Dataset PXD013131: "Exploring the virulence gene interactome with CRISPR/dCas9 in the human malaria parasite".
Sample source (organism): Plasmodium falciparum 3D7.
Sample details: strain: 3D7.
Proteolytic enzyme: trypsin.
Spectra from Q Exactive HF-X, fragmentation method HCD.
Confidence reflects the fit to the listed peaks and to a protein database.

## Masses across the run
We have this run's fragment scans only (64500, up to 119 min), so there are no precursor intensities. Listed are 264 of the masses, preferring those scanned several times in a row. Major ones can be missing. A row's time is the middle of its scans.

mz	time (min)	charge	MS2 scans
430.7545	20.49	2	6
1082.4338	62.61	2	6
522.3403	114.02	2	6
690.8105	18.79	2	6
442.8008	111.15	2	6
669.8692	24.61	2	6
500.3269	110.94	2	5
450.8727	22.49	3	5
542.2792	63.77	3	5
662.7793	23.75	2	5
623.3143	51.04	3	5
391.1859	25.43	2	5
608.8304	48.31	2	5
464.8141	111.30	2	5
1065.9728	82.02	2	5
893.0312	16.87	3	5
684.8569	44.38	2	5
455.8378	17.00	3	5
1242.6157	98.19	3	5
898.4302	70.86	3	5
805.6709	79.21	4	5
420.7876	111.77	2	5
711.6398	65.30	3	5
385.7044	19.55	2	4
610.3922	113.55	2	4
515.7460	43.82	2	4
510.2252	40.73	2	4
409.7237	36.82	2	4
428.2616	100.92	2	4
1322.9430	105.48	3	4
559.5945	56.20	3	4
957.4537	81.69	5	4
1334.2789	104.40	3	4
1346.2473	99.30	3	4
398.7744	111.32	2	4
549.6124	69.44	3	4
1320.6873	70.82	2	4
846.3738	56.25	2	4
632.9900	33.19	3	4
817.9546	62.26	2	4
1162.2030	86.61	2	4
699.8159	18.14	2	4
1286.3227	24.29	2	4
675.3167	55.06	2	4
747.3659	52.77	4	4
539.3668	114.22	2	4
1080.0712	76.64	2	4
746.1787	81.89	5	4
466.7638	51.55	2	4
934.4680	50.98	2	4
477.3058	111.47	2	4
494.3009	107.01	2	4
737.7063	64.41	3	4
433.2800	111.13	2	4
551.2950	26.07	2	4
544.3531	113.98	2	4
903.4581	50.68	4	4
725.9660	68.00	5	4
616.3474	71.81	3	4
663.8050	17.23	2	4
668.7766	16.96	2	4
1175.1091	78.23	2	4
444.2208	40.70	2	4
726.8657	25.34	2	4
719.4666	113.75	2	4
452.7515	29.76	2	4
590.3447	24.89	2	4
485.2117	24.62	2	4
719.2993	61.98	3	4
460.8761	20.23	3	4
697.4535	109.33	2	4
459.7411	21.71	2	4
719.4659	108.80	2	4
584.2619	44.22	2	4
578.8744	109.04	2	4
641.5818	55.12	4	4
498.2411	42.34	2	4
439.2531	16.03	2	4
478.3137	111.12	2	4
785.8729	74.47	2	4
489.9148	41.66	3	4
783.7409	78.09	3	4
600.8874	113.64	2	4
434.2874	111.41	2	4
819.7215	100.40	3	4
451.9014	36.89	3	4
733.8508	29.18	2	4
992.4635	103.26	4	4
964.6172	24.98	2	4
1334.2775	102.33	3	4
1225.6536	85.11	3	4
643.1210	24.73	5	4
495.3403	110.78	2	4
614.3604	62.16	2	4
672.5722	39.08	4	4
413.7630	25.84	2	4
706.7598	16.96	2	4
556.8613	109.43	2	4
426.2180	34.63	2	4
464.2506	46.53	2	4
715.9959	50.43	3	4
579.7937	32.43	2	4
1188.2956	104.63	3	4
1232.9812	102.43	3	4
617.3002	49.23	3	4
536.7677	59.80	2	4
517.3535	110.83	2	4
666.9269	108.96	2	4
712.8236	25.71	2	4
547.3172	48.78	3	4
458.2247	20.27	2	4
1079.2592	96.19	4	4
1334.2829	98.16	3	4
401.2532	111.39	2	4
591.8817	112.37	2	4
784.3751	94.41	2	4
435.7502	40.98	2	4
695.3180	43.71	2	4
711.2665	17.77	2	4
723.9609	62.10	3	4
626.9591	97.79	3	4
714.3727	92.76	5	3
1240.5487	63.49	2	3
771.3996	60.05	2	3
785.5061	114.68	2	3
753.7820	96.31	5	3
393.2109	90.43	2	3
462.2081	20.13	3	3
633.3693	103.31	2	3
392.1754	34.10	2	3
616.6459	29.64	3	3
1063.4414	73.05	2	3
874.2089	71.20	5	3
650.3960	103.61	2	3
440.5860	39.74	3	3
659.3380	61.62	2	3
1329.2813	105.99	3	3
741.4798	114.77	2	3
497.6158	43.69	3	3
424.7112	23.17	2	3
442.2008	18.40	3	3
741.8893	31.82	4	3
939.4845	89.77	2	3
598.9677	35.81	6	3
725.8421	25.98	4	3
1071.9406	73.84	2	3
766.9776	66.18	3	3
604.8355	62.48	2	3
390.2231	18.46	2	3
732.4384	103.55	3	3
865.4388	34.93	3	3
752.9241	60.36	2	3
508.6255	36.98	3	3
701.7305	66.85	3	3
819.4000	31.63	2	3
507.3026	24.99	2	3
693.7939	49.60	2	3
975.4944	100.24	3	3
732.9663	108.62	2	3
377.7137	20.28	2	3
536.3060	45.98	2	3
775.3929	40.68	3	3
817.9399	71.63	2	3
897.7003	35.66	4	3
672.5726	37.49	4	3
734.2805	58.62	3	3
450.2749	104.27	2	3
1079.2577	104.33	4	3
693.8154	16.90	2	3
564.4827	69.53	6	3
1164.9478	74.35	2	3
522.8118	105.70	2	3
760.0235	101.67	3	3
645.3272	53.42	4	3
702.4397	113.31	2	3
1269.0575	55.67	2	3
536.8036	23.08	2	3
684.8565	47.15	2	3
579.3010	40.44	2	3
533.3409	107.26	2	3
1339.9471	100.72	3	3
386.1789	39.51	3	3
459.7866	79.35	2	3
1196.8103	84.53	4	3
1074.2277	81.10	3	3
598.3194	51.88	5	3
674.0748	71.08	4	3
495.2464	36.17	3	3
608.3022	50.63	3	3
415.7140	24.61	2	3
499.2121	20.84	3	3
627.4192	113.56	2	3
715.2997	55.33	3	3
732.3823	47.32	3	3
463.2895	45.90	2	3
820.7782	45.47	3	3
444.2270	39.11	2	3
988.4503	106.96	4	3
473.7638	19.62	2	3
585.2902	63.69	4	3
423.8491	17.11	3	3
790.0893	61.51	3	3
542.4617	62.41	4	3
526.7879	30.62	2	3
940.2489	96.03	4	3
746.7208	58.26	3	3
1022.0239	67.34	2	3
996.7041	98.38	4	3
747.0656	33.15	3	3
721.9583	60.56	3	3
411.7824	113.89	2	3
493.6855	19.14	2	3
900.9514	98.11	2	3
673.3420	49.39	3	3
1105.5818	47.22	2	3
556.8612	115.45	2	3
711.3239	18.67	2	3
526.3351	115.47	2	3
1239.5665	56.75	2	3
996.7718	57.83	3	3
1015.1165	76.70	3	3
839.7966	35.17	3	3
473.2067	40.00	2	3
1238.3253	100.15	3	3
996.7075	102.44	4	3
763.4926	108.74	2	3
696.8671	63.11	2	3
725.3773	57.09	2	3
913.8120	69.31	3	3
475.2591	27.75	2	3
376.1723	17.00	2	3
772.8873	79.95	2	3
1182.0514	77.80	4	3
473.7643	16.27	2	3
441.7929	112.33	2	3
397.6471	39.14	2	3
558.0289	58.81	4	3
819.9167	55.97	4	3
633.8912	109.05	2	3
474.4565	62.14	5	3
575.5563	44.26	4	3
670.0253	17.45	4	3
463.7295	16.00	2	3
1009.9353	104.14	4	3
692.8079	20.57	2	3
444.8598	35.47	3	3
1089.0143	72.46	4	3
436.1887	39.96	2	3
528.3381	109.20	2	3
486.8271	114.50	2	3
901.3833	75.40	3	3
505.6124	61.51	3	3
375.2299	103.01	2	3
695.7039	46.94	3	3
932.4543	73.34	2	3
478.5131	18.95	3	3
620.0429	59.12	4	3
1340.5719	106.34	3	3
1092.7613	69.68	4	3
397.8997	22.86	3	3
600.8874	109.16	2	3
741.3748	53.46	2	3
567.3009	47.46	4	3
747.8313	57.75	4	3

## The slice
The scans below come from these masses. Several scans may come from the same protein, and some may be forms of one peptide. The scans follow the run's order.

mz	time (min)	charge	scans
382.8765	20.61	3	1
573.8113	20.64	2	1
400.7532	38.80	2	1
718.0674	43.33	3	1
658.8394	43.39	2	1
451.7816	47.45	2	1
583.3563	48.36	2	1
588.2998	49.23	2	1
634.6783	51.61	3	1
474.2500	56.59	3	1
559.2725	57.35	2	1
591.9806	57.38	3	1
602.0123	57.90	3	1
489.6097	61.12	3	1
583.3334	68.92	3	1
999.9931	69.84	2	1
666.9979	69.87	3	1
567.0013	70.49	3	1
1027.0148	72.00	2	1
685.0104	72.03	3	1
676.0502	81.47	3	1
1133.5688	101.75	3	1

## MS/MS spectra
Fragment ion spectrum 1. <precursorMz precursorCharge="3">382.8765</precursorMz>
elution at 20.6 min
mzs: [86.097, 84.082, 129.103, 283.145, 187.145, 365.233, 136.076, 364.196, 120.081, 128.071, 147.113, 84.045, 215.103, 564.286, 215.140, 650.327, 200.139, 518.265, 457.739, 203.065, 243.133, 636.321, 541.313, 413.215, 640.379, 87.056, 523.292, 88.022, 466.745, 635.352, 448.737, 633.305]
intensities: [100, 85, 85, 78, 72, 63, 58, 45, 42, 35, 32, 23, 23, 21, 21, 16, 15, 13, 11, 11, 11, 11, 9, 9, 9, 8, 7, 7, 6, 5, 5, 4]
Top candidate: TLEYVKEHK (99%)
Source protein: FACT complex subunit (PF3D7_0517400, Q8I3T4)
Peaks accounted for:
imm(E-H2O)	84.05
imm(K-NH3)	84.08
imm(L/I)	86.10
y1-H2O	129.10
imm(Y)	136.08
y1	147.11
a2	187.15
b2	215.14
y3	413.22
y7-H2O^2+	457.74
y7^2+	466.75
y8^2+	523.29
y4	541.31
y5	640.38

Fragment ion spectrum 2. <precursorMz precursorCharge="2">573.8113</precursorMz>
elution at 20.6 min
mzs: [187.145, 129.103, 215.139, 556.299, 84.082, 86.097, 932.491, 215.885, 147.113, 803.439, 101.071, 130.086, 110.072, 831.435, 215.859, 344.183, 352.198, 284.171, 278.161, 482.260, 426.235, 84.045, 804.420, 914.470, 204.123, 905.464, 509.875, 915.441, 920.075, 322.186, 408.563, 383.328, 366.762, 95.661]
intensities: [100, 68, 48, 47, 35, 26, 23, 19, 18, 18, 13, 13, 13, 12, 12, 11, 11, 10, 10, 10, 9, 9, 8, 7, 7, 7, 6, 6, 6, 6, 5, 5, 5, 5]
Top candidate: TLEYVKEHK (95%)
Source protein: FACT complex subunit (PF3D7_0517400, Q8I3T4)
Peaks accounted for:
imm(E-H2O)	84.05
imm(K-NH3)	84.08
imm(L/I)	86.10
imm(H)	110.07
y1-H2O	129.10
y1-NH3	130.09
y1	147.11
a2	187.15
b2	215.14
y2	284.17
b3	344.18
y6	803.44
y7-H2O	914.47
y7-NH3	915.44
y7	932.49

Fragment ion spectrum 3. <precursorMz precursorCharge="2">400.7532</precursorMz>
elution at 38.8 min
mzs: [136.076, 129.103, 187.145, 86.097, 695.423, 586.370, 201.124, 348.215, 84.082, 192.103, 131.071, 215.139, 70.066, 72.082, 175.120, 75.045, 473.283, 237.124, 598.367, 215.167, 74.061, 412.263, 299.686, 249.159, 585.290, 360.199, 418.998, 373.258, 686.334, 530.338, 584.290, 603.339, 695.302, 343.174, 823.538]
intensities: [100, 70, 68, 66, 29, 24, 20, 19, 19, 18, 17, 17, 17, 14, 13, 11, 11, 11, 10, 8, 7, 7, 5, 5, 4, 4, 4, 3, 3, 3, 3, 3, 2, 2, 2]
Top candidate: TLLLNAR (90%)
Source protein: FACT complex subunit (PF3D7_0517400, Q8I3T4)
Peaks accounted for:
a1	74.06
imm(L/I)	86.10
y1	175.12
a2	187.15
b2	215.14
y3-NH3	343.17
y3	360.20
y4	473.28
y5	586.37

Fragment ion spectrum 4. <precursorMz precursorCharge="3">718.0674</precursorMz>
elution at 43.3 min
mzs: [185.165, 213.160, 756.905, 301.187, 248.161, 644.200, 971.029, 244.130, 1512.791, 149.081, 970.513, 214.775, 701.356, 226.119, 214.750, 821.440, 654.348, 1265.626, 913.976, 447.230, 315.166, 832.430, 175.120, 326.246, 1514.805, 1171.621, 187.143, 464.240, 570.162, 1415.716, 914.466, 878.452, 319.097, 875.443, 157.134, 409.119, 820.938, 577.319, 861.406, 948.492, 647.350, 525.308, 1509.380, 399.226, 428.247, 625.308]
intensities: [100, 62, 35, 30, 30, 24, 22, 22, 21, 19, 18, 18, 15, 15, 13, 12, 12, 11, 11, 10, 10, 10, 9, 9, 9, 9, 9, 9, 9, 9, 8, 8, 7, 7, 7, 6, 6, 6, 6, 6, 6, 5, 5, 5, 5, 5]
Top candidate: IVLADKPPIQEENKITDTK (99%)
Source protein: AP complex subunit beta (PF3D7_0528100, Q8I3I6)
Peaks accounted for:
a2	185.17
b2	213.16
DK internal	244.13
y2	248.16
ADK internal	315.17
b3	326.25
VLAD internal	399.23
LADK internal	428.25
y4	464.24
y5	577.32
y17^3+	647.35
y13^2+	756.91
y14^2+	820.94
y14^2+ isotope	821.44
y15^2+	878.45
y16^2+	913.98
y8	948.49
y17^2+	970.51
y12	1415.72
y13	1512.79

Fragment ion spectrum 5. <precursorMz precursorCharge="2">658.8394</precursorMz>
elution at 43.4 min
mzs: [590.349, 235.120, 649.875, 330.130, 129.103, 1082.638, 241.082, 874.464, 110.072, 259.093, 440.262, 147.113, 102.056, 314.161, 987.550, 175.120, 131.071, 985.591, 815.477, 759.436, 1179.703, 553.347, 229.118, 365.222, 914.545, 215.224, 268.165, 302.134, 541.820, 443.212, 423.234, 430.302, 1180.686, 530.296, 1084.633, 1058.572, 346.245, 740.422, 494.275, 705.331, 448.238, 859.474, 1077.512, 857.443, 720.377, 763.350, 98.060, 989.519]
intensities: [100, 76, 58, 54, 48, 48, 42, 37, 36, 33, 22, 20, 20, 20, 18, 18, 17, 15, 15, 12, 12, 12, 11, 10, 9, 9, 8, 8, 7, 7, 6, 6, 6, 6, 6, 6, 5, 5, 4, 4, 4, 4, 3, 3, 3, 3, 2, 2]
Top candidate: [Acetyl]-SEALDIDNAKAK (99%)
Source protein: FACT complex subunit (PF3D7_0517400, Q8I3T4)
Peaks accounted for:
a1	102.06
y1-H2O	129.10
y1	147.11
b2-H2O	241.08
b2	259.09
a3	302.13
b3	330.13
y3	346.25
b4	443.21
y9^2+	494.28
y7	759.44
y8-NH3	857.44
y8	874.46
y9	987.55
y10	1058.57
Probable co-eluting peptide: HPPAVYVLPPAR [z=2] - y1 175.12, b2 235.12, y4 440.26, y5 553.35, y7 815.48, y8 914.55, y10 1082.64

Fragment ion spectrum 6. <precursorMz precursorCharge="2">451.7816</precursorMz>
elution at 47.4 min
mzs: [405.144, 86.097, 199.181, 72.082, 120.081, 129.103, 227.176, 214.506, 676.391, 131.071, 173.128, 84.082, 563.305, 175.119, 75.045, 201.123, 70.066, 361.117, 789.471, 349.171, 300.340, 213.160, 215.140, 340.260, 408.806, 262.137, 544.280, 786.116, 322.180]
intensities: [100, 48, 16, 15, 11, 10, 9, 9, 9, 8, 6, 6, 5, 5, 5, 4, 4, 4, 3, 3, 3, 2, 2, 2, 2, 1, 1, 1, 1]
Top candidate: ILILTSDK (99%)
Source protein: FACT complex subunit (PF3D7_0517400, Q8I3T4)
Peaks accounted for:
imm(K-NH3)	84.08
imm(L/I)	86.10
y1-H2O	129.10
a2	199.18
b2	227.18
y2	262.14
b3	340.26
y3	349.17
y5	563.31
y6	676.39
y7	789.47

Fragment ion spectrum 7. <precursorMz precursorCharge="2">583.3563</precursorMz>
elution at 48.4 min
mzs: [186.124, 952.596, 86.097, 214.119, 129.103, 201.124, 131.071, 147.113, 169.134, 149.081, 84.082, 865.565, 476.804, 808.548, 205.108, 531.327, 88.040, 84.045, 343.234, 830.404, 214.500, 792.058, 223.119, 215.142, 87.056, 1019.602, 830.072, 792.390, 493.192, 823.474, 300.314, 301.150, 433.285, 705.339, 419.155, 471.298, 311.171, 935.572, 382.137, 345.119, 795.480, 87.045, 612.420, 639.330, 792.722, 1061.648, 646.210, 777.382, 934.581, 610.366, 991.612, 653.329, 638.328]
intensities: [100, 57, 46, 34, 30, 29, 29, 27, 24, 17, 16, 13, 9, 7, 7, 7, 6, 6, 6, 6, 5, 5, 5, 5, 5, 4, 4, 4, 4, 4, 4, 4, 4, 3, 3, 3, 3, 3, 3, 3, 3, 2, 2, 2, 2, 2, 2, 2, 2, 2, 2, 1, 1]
Top candidate: NVSGPVRLPVK (99%)
Source protein: Small ribosomal subunit protein uS10 (PF3D7_1003500, Q8IK02)
Peaks accounted for:
imm(K-NH3)	84.08
imm(L/I)	86.10
a1	87.06
y1-H2O	129.10
y1	147.11
a2	186.12
b2	214.12
b3	301.15
y3	343.23
y8^2+	433.29
y9^2+	476.80
y5	612.42
y7	808.55
b8	823.47
y8	865.57
y9-H2O	934.58
y9-NH3	935.57
y9	952.60
a10	991.61
b10	1019.60

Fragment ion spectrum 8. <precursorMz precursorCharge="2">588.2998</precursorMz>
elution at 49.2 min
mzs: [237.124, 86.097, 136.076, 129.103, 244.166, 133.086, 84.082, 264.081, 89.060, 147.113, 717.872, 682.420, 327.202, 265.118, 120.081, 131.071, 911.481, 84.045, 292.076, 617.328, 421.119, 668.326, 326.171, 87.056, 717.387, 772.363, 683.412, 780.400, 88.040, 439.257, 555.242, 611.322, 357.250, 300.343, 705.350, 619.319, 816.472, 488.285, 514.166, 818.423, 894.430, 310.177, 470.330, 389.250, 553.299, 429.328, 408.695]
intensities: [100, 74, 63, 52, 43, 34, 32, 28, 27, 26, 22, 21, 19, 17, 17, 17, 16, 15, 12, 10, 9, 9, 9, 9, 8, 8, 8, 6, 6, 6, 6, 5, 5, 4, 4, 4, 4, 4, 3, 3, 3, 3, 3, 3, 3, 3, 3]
Top candidate: TYNDPDLLPK (99%)
Source protein: FACT complex subunit (PF3D7_0517400, Q8I3T4)
Peaks accounted for:
imm(K-NH3)	84.08
imm(L/I)	86.10
imm(N)	87.06
imm(D)	88.04
y1-H2O	129.10
imm(Y)	136.08
y1	147.11
a2	237.12
y2	244.17
b2	265.12
PDL internal	326.17
y3	357.25
PDLL internal	439.26
y4	470.33
y6	682.42
y8	911.48

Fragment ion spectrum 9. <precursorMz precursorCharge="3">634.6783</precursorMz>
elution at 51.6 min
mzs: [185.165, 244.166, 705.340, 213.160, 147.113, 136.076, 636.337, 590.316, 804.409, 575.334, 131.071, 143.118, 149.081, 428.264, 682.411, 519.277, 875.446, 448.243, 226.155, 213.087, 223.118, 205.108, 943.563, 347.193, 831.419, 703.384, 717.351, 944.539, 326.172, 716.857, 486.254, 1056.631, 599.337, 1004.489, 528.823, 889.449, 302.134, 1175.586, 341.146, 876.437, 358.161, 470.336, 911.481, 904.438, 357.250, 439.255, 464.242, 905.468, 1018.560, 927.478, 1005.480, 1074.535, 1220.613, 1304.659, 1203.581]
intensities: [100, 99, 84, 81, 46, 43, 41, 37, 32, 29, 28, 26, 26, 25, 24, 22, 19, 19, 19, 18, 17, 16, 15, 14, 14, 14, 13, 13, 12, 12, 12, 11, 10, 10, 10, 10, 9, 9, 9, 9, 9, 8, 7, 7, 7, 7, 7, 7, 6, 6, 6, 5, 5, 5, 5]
Relative to scan 8, the neutral mass is about 726.43 Da heavier. Recurring here: scan 8's y1, y2, y3, y4, y6 and y8.
Top candidate: KLEDLKTYNDPDLLPK (99%)
Source protein: FACT complex subunit (PF3D7_0517400, Q8I3T4)
Peaks accounted for:
imm(Y)	136.08
y1	147.11
y2-H2O	226.16
y2	244.17
PDL internal	326.17
y3	357.25
LED internal	358.16
PDLL internal	439.26
y4	470.34
b4	486.25
b5	599.34
y6	682.41
b12^2+	716.86
y8	911.48
y9	1074.54
y10	1175.59
b10-NH3	1203.58
b10	1220.61

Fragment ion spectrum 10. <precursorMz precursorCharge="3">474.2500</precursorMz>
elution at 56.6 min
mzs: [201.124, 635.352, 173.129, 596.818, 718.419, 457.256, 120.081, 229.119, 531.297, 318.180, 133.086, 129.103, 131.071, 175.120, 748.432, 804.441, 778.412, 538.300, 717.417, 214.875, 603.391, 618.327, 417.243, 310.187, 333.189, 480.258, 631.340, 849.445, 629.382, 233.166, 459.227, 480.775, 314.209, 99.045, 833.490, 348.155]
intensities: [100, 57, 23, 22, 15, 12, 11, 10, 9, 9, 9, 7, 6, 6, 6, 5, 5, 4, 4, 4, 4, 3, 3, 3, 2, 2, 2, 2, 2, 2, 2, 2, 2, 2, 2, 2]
Top candidate: DLMTRPNIFTGR (99%)
Source protein: FACT complex subunit (PF3D7_0517400, Q8I3T4)
Peaks accounted for:
imm(F)	120.08
y1	175.12
a2	201.12
b2	229.12
y3	333.19
y4	480.26
y8^2+	480.78
y9^2+	531.30
y10^2+	596.82
y7	804.44

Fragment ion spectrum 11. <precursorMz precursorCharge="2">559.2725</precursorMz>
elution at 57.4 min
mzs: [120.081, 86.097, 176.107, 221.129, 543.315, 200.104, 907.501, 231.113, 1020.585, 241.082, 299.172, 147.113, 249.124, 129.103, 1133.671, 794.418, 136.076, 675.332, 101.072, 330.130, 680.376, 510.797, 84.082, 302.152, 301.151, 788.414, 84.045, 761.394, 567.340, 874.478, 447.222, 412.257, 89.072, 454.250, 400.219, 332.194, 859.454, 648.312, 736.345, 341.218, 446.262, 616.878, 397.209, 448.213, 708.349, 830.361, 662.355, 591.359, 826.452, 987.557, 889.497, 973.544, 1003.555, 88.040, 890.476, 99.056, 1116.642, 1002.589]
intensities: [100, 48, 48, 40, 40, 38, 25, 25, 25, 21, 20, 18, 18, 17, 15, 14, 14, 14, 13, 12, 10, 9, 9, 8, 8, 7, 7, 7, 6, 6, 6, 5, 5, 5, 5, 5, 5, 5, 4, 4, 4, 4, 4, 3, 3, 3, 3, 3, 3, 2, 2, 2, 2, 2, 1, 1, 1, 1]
Relative to scan 5, this peptide measures about 199.13 Da lighter. The peaks in common include that scan's b3 and y1. Moved by the same mass: scan 5's y8 to 675.33 (y6 here), y9 to 788.41 (y7 here), y10 to 859.45 (y8 here).
Top candidate: [Acetyl]-SEALDIDNAK (99%)
Source protein: FACT complex subunit (PF3D7_0517400, Q8I3T4)
Peaks accounted for:
imm(E-H2O)	84.05
imm(K-NH3)	84.08
imm(L/I)	86.10
imm(D)	88.04
y1-H2O	129.10
y1	147.11
b2-H2O	241.08
b3	330.13
y3	332.19
y4	447.22
y6	675.33
y7	788.41
y8	859.45

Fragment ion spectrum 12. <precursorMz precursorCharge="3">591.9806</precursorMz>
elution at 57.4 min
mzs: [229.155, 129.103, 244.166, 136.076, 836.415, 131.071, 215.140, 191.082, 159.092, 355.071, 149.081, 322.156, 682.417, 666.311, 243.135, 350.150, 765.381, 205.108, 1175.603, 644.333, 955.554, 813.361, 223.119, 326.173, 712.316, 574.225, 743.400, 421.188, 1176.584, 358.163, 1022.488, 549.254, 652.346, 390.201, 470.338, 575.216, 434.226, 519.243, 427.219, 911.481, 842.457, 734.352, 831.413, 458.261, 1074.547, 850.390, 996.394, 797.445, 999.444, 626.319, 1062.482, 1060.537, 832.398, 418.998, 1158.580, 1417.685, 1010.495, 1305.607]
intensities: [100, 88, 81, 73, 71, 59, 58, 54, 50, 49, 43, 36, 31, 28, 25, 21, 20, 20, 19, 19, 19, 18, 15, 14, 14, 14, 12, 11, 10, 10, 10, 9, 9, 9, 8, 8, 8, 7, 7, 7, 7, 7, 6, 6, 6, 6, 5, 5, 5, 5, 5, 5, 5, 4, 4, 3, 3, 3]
Compared with scan 9, this peptide measures about 128.09 Da lighter. Shared peaks include scan 9's y2, y4, y6, y8, y9 and y10. Moved by the same mass: that scan's b4 to 358.16 (b3 here).
Top candidate: LEDLKTYNDPDLLPK (99%)
Source protein: FACT complex subunit (PF3D7_0517400, Q8I3T4)
Peaks accounted for:
y1-H2O	129.10
imm(Y)	136.08
a2	215.14
b2	243.14
y2	244.17
PDL internal	326.17
b3	358.16
DLKT internal	458.26
y4	470.34
y11^2+	652.35
y6	682.42
y7	797.45
y8	911.48
y9	1074.55
y10-NH3	1158.58
y10	1175.60
b12	1417.69

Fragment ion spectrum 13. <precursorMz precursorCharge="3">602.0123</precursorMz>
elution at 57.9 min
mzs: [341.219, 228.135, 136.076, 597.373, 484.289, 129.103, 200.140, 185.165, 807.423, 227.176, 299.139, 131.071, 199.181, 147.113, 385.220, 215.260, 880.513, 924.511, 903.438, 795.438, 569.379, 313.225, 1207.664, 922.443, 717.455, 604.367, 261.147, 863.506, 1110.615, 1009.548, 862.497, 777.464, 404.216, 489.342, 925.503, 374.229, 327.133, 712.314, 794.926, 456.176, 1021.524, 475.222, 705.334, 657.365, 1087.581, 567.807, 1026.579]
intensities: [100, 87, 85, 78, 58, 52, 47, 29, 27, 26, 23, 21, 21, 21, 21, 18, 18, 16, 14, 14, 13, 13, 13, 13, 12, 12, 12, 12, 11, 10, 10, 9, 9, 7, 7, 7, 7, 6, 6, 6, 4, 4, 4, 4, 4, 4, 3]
Top candidate: RIDVIPTEYIDTIKK (99%)
Source protein: FACT complex subunit (PF3D7_0517400, Q8I3T4)
Peaks accounted for:
y1-H2O	129.10
imm(Y)	136.08
y1	147.11
b3	385.22
b4	484.29
y4	489.34
a5	569.38
b5	597.37
y5	604.37
y6	717.46
b7-H2O	777.46
y7-H2O	862.50
y7	880.51
b8	924.51
y8	1009.55
b9	1087.58
y9	1110.62
y10	1207.66

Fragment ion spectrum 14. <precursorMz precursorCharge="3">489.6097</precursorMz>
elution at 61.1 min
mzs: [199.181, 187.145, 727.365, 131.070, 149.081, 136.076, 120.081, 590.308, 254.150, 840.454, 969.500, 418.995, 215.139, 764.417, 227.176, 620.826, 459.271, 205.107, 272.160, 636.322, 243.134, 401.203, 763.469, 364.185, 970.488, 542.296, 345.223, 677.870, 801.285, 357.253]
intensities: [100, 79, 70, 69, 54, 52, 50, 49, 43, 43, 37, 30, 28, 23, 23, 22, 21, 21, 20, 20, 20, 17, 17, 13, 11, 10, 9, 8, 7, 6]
Top candidate: ILGTLELHMNGLR (99%)
Source protein: FACT complex subunit (PF3D7_0517400, Q8I3T4)
Peaks accounted for:
a2	199.18
b2	227.18
LGT-H2O internal	254.15
LGT internal	272.16
y3	345.22
y6^2+	364.19
GTLE internal	401.20
y4	459.27
y5	590.31
y11^2+	620.83
y6	727.37
y7	840.45
y8	969.50

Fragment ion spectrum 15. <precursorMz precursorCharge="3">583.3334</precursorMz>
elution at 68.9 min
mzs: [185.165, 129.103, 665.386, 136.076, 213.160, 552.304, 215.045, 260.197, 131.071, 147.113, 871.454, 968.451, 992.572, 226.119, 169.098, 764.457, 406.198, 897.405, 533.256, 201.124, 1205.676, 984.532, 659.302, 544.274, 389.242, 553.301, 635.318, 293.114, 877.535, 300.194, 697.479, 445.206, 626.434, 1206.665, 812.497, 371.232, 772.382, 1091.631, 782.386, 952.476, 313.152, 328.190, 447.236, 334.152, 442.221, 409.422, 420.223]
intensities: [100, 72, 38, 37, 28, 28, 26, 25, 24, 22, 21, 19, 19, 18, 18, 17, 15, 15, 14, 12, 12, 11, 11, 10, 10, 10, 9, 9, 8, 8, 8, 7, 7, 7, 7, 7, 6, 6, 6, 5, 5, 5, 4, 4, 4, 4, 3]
Top candidate: LVSDKNVDLVLYELK (99%)
Source protein: AP complex subunit beta (PF3D7_0528100, Q8I3I6)
Peaks accounted for:
y1-H2O	129.10
imm(Y)	136.08
y1	147.11
a2	185.17
b2	213.16
y2	260.20
YE internal	293.11
b3	300.19
VDL internal	328.19
y3-H2O	371.23
y3	389.24
LYE internal	406.20
SDKN internal	445.21
y4	552.30
y5	665.39
y6	764.46
b8	871.45
y7	877.54
b9	984.53
y8	992.57
y9	1091.63
y10	1205.68

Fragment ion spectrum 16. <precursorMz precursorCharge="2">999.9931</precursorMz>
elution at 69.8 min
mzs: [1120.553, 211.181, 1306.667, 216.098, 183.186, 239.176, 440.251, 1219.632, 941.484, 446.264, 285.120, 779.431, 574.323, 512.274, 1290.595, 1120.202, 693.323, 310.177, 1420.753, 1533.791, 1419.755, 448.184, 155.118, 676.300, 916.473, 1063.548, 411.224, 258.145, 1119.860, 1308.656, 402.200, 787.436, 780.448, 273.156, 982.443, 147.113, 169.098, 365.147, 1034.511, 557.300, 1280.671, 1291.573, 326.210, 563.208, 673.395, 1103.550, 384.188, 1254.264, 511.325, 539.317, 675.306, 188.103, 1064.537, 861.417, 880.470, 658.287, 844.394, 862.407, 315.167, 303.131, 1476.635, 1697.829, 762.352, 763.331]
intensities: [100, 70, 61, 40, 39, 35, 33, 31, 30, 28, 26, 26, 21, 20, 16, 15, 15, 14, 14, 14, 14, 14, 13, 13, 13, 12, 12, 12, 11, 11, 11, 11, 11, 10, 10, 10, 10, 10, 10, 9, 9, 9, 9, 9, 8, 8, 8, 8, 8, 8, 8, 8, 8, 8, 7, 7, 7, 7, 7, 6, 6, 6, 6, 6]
Top candidate: NTSYNLSVGFENVQGLEK (99%)
Source protein: FACT complex subunit (PF3D7_0517400, Q8I3T4)
Peaks accounted for:
y1	147.11
a2	188.10
b2	216.10
y2-H2O	258.15
b3-H2O	285.12
b3	303.13
NLS internal	315.17
SYN internal	365.15
y4	446.26
b4-H2O	448.18
y5-NH3	557.30
b5-NH3	563.21
y5	574.32
y6	673.40
b6-H2O	675.31
b6-NH3	676.30
b6	693.32
b7-H2O	762.35
b7-NH3	763.33
y7	787.44
b8-H2O	861.42
b8-NH3	862.41
y8	916.47
y9	1063.55
y10-NH3	1103.55
y10	1120.55
y11	1219.63
y12	1306.67
y13	1419.76
y13 isotope	1420.75
y14	1533.79

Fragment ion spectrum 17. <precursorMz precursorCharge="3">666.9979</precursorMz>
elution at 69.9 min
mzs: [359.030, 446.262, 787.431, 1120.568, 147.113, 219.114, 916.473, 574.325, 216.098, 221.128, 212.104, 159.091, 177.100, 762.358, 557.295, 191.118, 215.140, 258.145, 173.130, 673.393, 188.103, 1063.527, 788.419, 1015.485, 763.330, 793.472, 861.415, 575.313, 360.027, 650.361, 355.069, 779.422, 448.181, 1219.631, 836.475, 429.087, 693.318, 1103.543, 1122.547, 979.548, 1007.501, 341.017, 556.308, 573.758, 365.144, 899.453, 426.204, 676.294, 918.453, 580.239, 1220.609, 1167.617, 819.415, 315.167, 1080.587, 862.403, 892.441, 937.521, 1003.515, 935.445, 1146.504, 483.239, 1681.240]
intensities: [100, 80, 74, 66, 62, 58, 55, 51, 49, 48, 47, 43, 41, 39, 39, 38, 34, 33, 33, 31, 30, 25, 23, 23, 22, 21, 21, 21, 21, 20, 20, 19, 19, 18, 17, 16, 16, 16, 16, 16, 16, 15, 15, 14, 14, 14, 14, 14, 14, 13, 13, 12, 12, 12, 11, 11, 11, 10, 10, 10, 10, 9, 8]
Same neutral mass as scan 16, at another charge and at about the same time. Shared peaks include scan 16's y4, y5, y6, y7, y8, y9, y10 and y11.
Top candidate: NTSYNLSVGFENVQGLEK (99%)
Source protein: FACT complex subunit (PF3D7_0517400, Q8I3T4)
Peaks accounted for:
y1	147.11
a2	188.10
b2	216.10
y2-H2O	258.15
NLS internal	315.17
SYN internal	365.14
y4	446.26
b4-H2O	448.18
y5-H2O	556.31
y5-NH3	557.30
y5	574.33
b5	580.24
y6	673.39
b6-NH3	676.29
b6	693.32
b7-NH3	763.33
y7	787.43
b8-H2O	861.42
b8-NH3	862.40
y16^2+	892.44
y8-NH3	899.45
y8	916.47
y9	1063.53
y10-NH3	1103.54
y10	1120.57
y11	1219.63

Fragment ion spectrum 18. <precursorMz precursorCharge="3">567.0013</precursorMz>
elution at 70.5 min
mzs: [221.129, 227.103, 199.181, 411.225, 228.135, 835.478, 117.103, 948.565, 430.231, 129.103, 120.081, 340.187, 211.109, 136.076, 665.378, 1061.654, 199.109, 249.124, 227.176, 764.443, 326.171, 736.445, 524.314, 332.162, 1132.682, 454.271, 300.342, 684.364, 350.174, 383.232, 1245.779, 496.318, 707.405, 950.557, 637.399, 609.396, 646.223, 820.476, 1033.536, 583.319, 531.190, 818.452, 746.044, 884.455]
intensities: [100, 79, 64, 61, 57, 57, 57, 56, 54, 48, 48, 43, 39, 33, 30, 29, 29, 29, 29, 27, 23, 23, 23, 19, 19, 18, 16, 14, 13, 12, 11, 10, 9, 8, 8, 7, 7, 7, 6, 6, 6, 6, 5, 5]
Top candidate: VQPELAILAVNTFRK (99%)
Source protein: AP complex subunit beta (PF3D7_0528100, Q8I3I6)
Peaks accounted for:
imm(F)	120.08
y1-H2O	129.10
b2-NH3	211.11
b2	228.14
PEL internal	340.19
PELA internal	411.23
y5	665.38
y13^2+	736.45
y6	764.44
y7-NH3	818.45
y7	835.48
y8	948.57
y9	1061.65
y10	1132.68
y11	1245.78

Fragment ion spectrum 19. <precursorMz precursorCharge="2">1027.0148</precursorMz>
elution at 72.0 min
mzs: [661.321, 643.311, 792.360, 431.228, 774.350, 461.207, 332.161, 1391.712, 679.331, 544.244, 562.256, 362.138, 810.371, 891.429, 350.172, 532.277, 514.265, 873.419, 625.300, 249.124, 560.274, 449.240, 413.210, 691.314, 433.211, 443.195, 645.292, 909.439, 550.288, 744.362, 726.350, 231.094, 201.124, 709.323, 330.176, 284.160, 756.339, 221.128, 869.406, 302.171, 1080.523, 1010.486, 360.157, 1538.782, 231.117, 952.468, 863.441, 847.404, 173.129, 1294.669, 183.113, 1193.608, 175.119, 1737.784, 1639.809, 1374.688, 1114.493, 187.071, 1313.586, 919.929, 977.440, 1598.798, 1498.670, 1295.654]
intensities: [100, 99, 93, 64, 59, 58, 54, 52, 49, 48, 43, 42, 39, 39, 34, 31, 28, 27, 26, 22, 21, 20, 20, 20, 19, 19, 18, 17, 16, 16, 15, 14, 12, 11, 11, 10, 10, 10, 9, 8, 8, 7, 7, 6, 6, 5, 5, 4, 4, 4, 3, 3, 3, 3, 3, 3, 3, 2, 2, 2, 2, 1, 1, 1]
Top candidate: GELNTFPTLQQNQMYIR (90%)
Source protein: FACT complex subunit (PF3D7_0517400, Q8I3T4)
Peaks accounted for:
y1	175.12
b2	187.07
b6-NH3	645.29
y7	952.47
y8	1080.52
y9	1193.61
y10	1294.67
y11-NH3	1374.69
y11	1391.71
y12	1538.78

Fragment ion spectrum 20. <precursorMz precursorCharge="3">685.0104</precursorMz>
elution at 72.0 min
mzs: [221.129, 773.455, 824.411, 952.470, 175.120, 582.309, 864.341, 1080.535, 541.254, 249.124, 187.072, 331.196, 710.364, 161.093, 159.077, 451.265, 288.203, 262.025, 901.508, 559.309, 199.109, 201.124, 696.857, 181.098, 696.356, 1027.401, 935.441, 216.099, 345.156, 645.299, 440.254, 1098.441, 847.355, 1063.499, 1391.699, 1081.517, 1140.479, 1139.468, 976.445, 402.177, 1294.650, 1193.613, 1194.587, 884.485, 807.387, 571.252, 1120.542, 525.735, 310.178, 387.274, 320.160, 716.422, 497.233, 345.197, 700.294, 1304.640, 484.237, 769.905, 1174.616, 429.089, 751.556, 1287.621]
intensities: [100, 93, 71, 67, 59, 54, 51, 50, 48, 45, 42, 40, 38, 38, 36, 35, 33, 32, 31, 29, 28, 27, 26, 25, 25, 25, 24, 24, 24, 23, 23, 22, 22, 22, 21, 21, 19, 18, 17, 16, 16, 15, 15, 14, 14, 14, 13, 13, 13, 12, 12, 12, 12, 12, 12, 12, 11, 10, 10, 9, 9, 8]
The same neutral mass as scan 19, in a different charge state and at about the same time. Recurring here: that scan's b2, y1, y7, y8, y9, y10 and y11.
Top candidate: GELNTFPTLQQNQMYIR (99%)
Source protein: FACT complex subunit (PF3D7_0517400, Q8I3T4)
Peaks accounted for:
a2	159.08
y1	175.12
b2	187.07
y2	288.20
PTLQ internal	440.25
y3	451.27
b5-H2O	497.23
y4	582.31
b6-NH3	645.30
y11^2+	696.36
y11^2+ isotope	696.86
y5	710.36
y12^2+	769.91
y6-NH3	807.39
y6	824.41
y7-NH3	935.44
y7	952.47
y8-NH3	1063.50
y8	1080.54
y9	1193.61
y10	1294.65
y11	1391.70

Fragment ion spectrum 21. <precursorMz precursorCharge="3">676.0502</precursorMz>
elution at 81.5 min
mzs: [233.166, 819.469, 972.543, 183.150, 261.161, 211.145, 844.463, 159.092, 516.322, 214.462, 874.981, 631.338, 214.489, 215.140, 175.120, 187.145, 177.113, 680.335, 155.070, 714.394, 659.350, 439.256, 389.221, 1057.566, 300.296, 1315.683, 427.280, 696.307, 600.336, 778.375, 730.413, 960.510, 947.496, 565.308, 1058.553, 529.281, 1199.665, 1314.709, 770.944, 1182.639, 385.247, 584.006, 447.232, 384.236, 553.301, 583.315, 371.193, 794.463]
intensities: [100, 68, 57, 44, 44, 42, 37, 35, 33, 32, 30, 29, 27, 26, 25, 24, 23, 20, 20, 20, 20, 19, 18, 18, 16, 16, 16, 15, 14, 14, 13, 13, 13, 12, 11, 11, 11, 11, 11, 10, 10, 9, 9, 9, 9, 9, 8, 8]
Top candidate: FLQPLLDNIKNVDVLER (99%)
Source protein: FACT complex subunit (PF3D7_0517400, Q8I3T4)
Peaks accounted for:
y1	175.12
PL-CO internal	183.15
PL internal	211.15
a2	233.17
b2	261.16
b3	389.22
PLLD internal	439.26
y4	516.32
PLLDN internal	553.30
y10^2+	600.34
y5	631.34
y12^2+	714.39
y6	730.41
y13^2+	770.94
y14^2+	819.47
y7	844.46
y15-NH3^2+	874.98
y8	972.54
y10-NH3	1182.64
y10	1199.67
y11	1314.71

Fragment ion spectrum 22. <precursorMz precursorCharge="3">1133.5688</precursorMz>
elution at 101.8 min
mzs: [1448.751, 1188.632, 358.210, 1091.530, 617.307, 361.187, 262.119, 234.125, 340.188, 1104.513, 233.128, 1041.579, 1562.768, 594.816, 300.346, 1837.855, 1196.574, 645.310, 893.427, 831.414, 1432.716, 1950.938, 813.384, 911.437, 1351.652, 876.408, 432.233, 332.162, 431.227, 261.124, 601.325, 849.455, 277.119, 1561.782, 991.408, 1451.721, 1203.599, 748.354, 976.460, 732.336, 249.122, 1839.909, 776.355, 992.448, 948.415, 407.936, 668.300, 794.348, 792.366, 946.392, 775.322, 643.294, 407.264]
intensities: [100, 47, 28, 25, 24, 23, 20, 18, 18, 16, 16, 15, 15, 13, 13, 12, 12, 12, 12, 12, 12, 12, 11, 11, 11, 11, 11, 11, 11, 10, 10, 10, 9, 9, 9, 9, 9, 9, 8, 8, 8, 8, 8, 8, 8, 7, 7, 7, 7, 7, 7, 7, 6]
Top candidate: NFVQQMQDISKIEFEIPYPELTFSGVPNK (99%)
Source protein: FACT complex subunit (PF3D7_0517400, Q8I3T4)
Peaks accounted for:
PY-CO internal	233.13
a2	234.13
TF internal	249.12
PY internal	261.12
b2	262.12
EF internal	277.12
EIP internal	340.19
y3	358.21
b3	361.19
y11^2+	594.82
y6	601.33
b5	617.31
b6	748.35
y8	849.46
b7	876.41
b9	1104.51
y11	1188.63
b12	1432.72
y13	1448.75
b13	1561.78
b15	1837.86
b16	1950.94

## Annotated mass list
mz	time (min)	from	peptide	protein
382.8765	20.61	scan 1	TLEYVKEHK	FACT complex subunit (Q8I3T4)
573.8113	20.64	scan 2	TLEYVKEHK	FACT complex subunit (Q8I3T4)
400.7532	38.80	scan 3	TLLLNAR	FACT complex subunit (Q8I3T4)
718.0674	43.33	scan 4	IVLADKPPIQEENKITDTK	AP complex subunit beta (Q8I3I6)
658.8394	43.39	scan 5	[Acetyl]-SEALDIDNAKAK	FACT complex subunit (Q8I3T4)
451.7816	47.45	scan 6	ILILTSDK	FACT complex subunit (Q8I3T4)
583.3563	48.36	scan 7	NVSGPVRLPVK	Small ribosomal subunit protein uS10 (Q8IK02)
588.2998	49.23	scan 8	TYNDPDLLPK	FACT complex subunit (Q8I3T4)
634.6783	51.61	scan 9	KLEDLKTYNDPDLLPK	FACT complex subunit (Q8I3T4)
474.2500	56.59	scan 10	DLMTRPNIFTGR	FACT complex subunit (Q8I3T4)
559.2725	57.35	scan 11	[Acetyl]-SEALDIDNAK	FACT complex subunit (Q8I3T4)
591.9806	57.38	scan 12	LEDLKTYNDPDLLPK	FACT complex subunit (Q8I3T4)
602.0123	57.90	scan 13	RIDVIPTEYIDTIKK	FACT complex subunit (Q8I3T4)
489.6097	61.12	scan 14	ILGTLELHMNGLR	FACT complex subunit (Q8I3T4)
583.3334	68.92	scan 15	LVSDKNVDLVLYELK	AP complex subunit beta (Q8I3I6)
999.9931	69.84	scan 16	NTSYNLSVGFENVQGLEK	FACT complex subunit (Q8I3T4)
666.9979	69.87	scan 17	NTSYNLSVGFENVQGLEK	FACT complex subunit (Q8I3T4)
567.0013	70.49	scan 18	VQPELAILAVNTFRK	AP complex subunit beta (Q8I3I6)
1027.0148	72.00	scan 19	GELNTFPTLQQNQMYIR	FACT complex subunit (Q8I3T4)
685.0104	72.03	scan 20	GELNTFPTLQQNQMYIR	FACT complex subunit (Q8I3T4)
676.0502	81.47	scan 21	FLQPLLDNIKNVDVLER	FACT complex subunit (Q8I3T4)
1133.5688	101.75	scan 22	NFVQQMQDISKIEFEIPYPELTFSGVPNK	FACT complex subunit (Q8I3T4)

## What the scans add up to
- Scans 1, 2, 3, 5, 6, 8, 9, 10, 11, 12, 13, 14, 16, 17, 19, 20, 21 and 22: 15 peptides of FACT complex subunit (PF3D7_0517400, Q8I3T4). These scans cover residues 2-13, 77-84, 88-104, 289-295, 330-338, 384-401, 624-639, 702-718, 776-787, 789-801, 900-928 and 986-1000 of its 1141 residues.
- Scans 4, 15 and 18: 3 peptides of AP complex subunit beta (PF3D7_0528100, Q8I3I6). These scans cover residues 79-93, 347-361 and 542-560 of its 929 residues.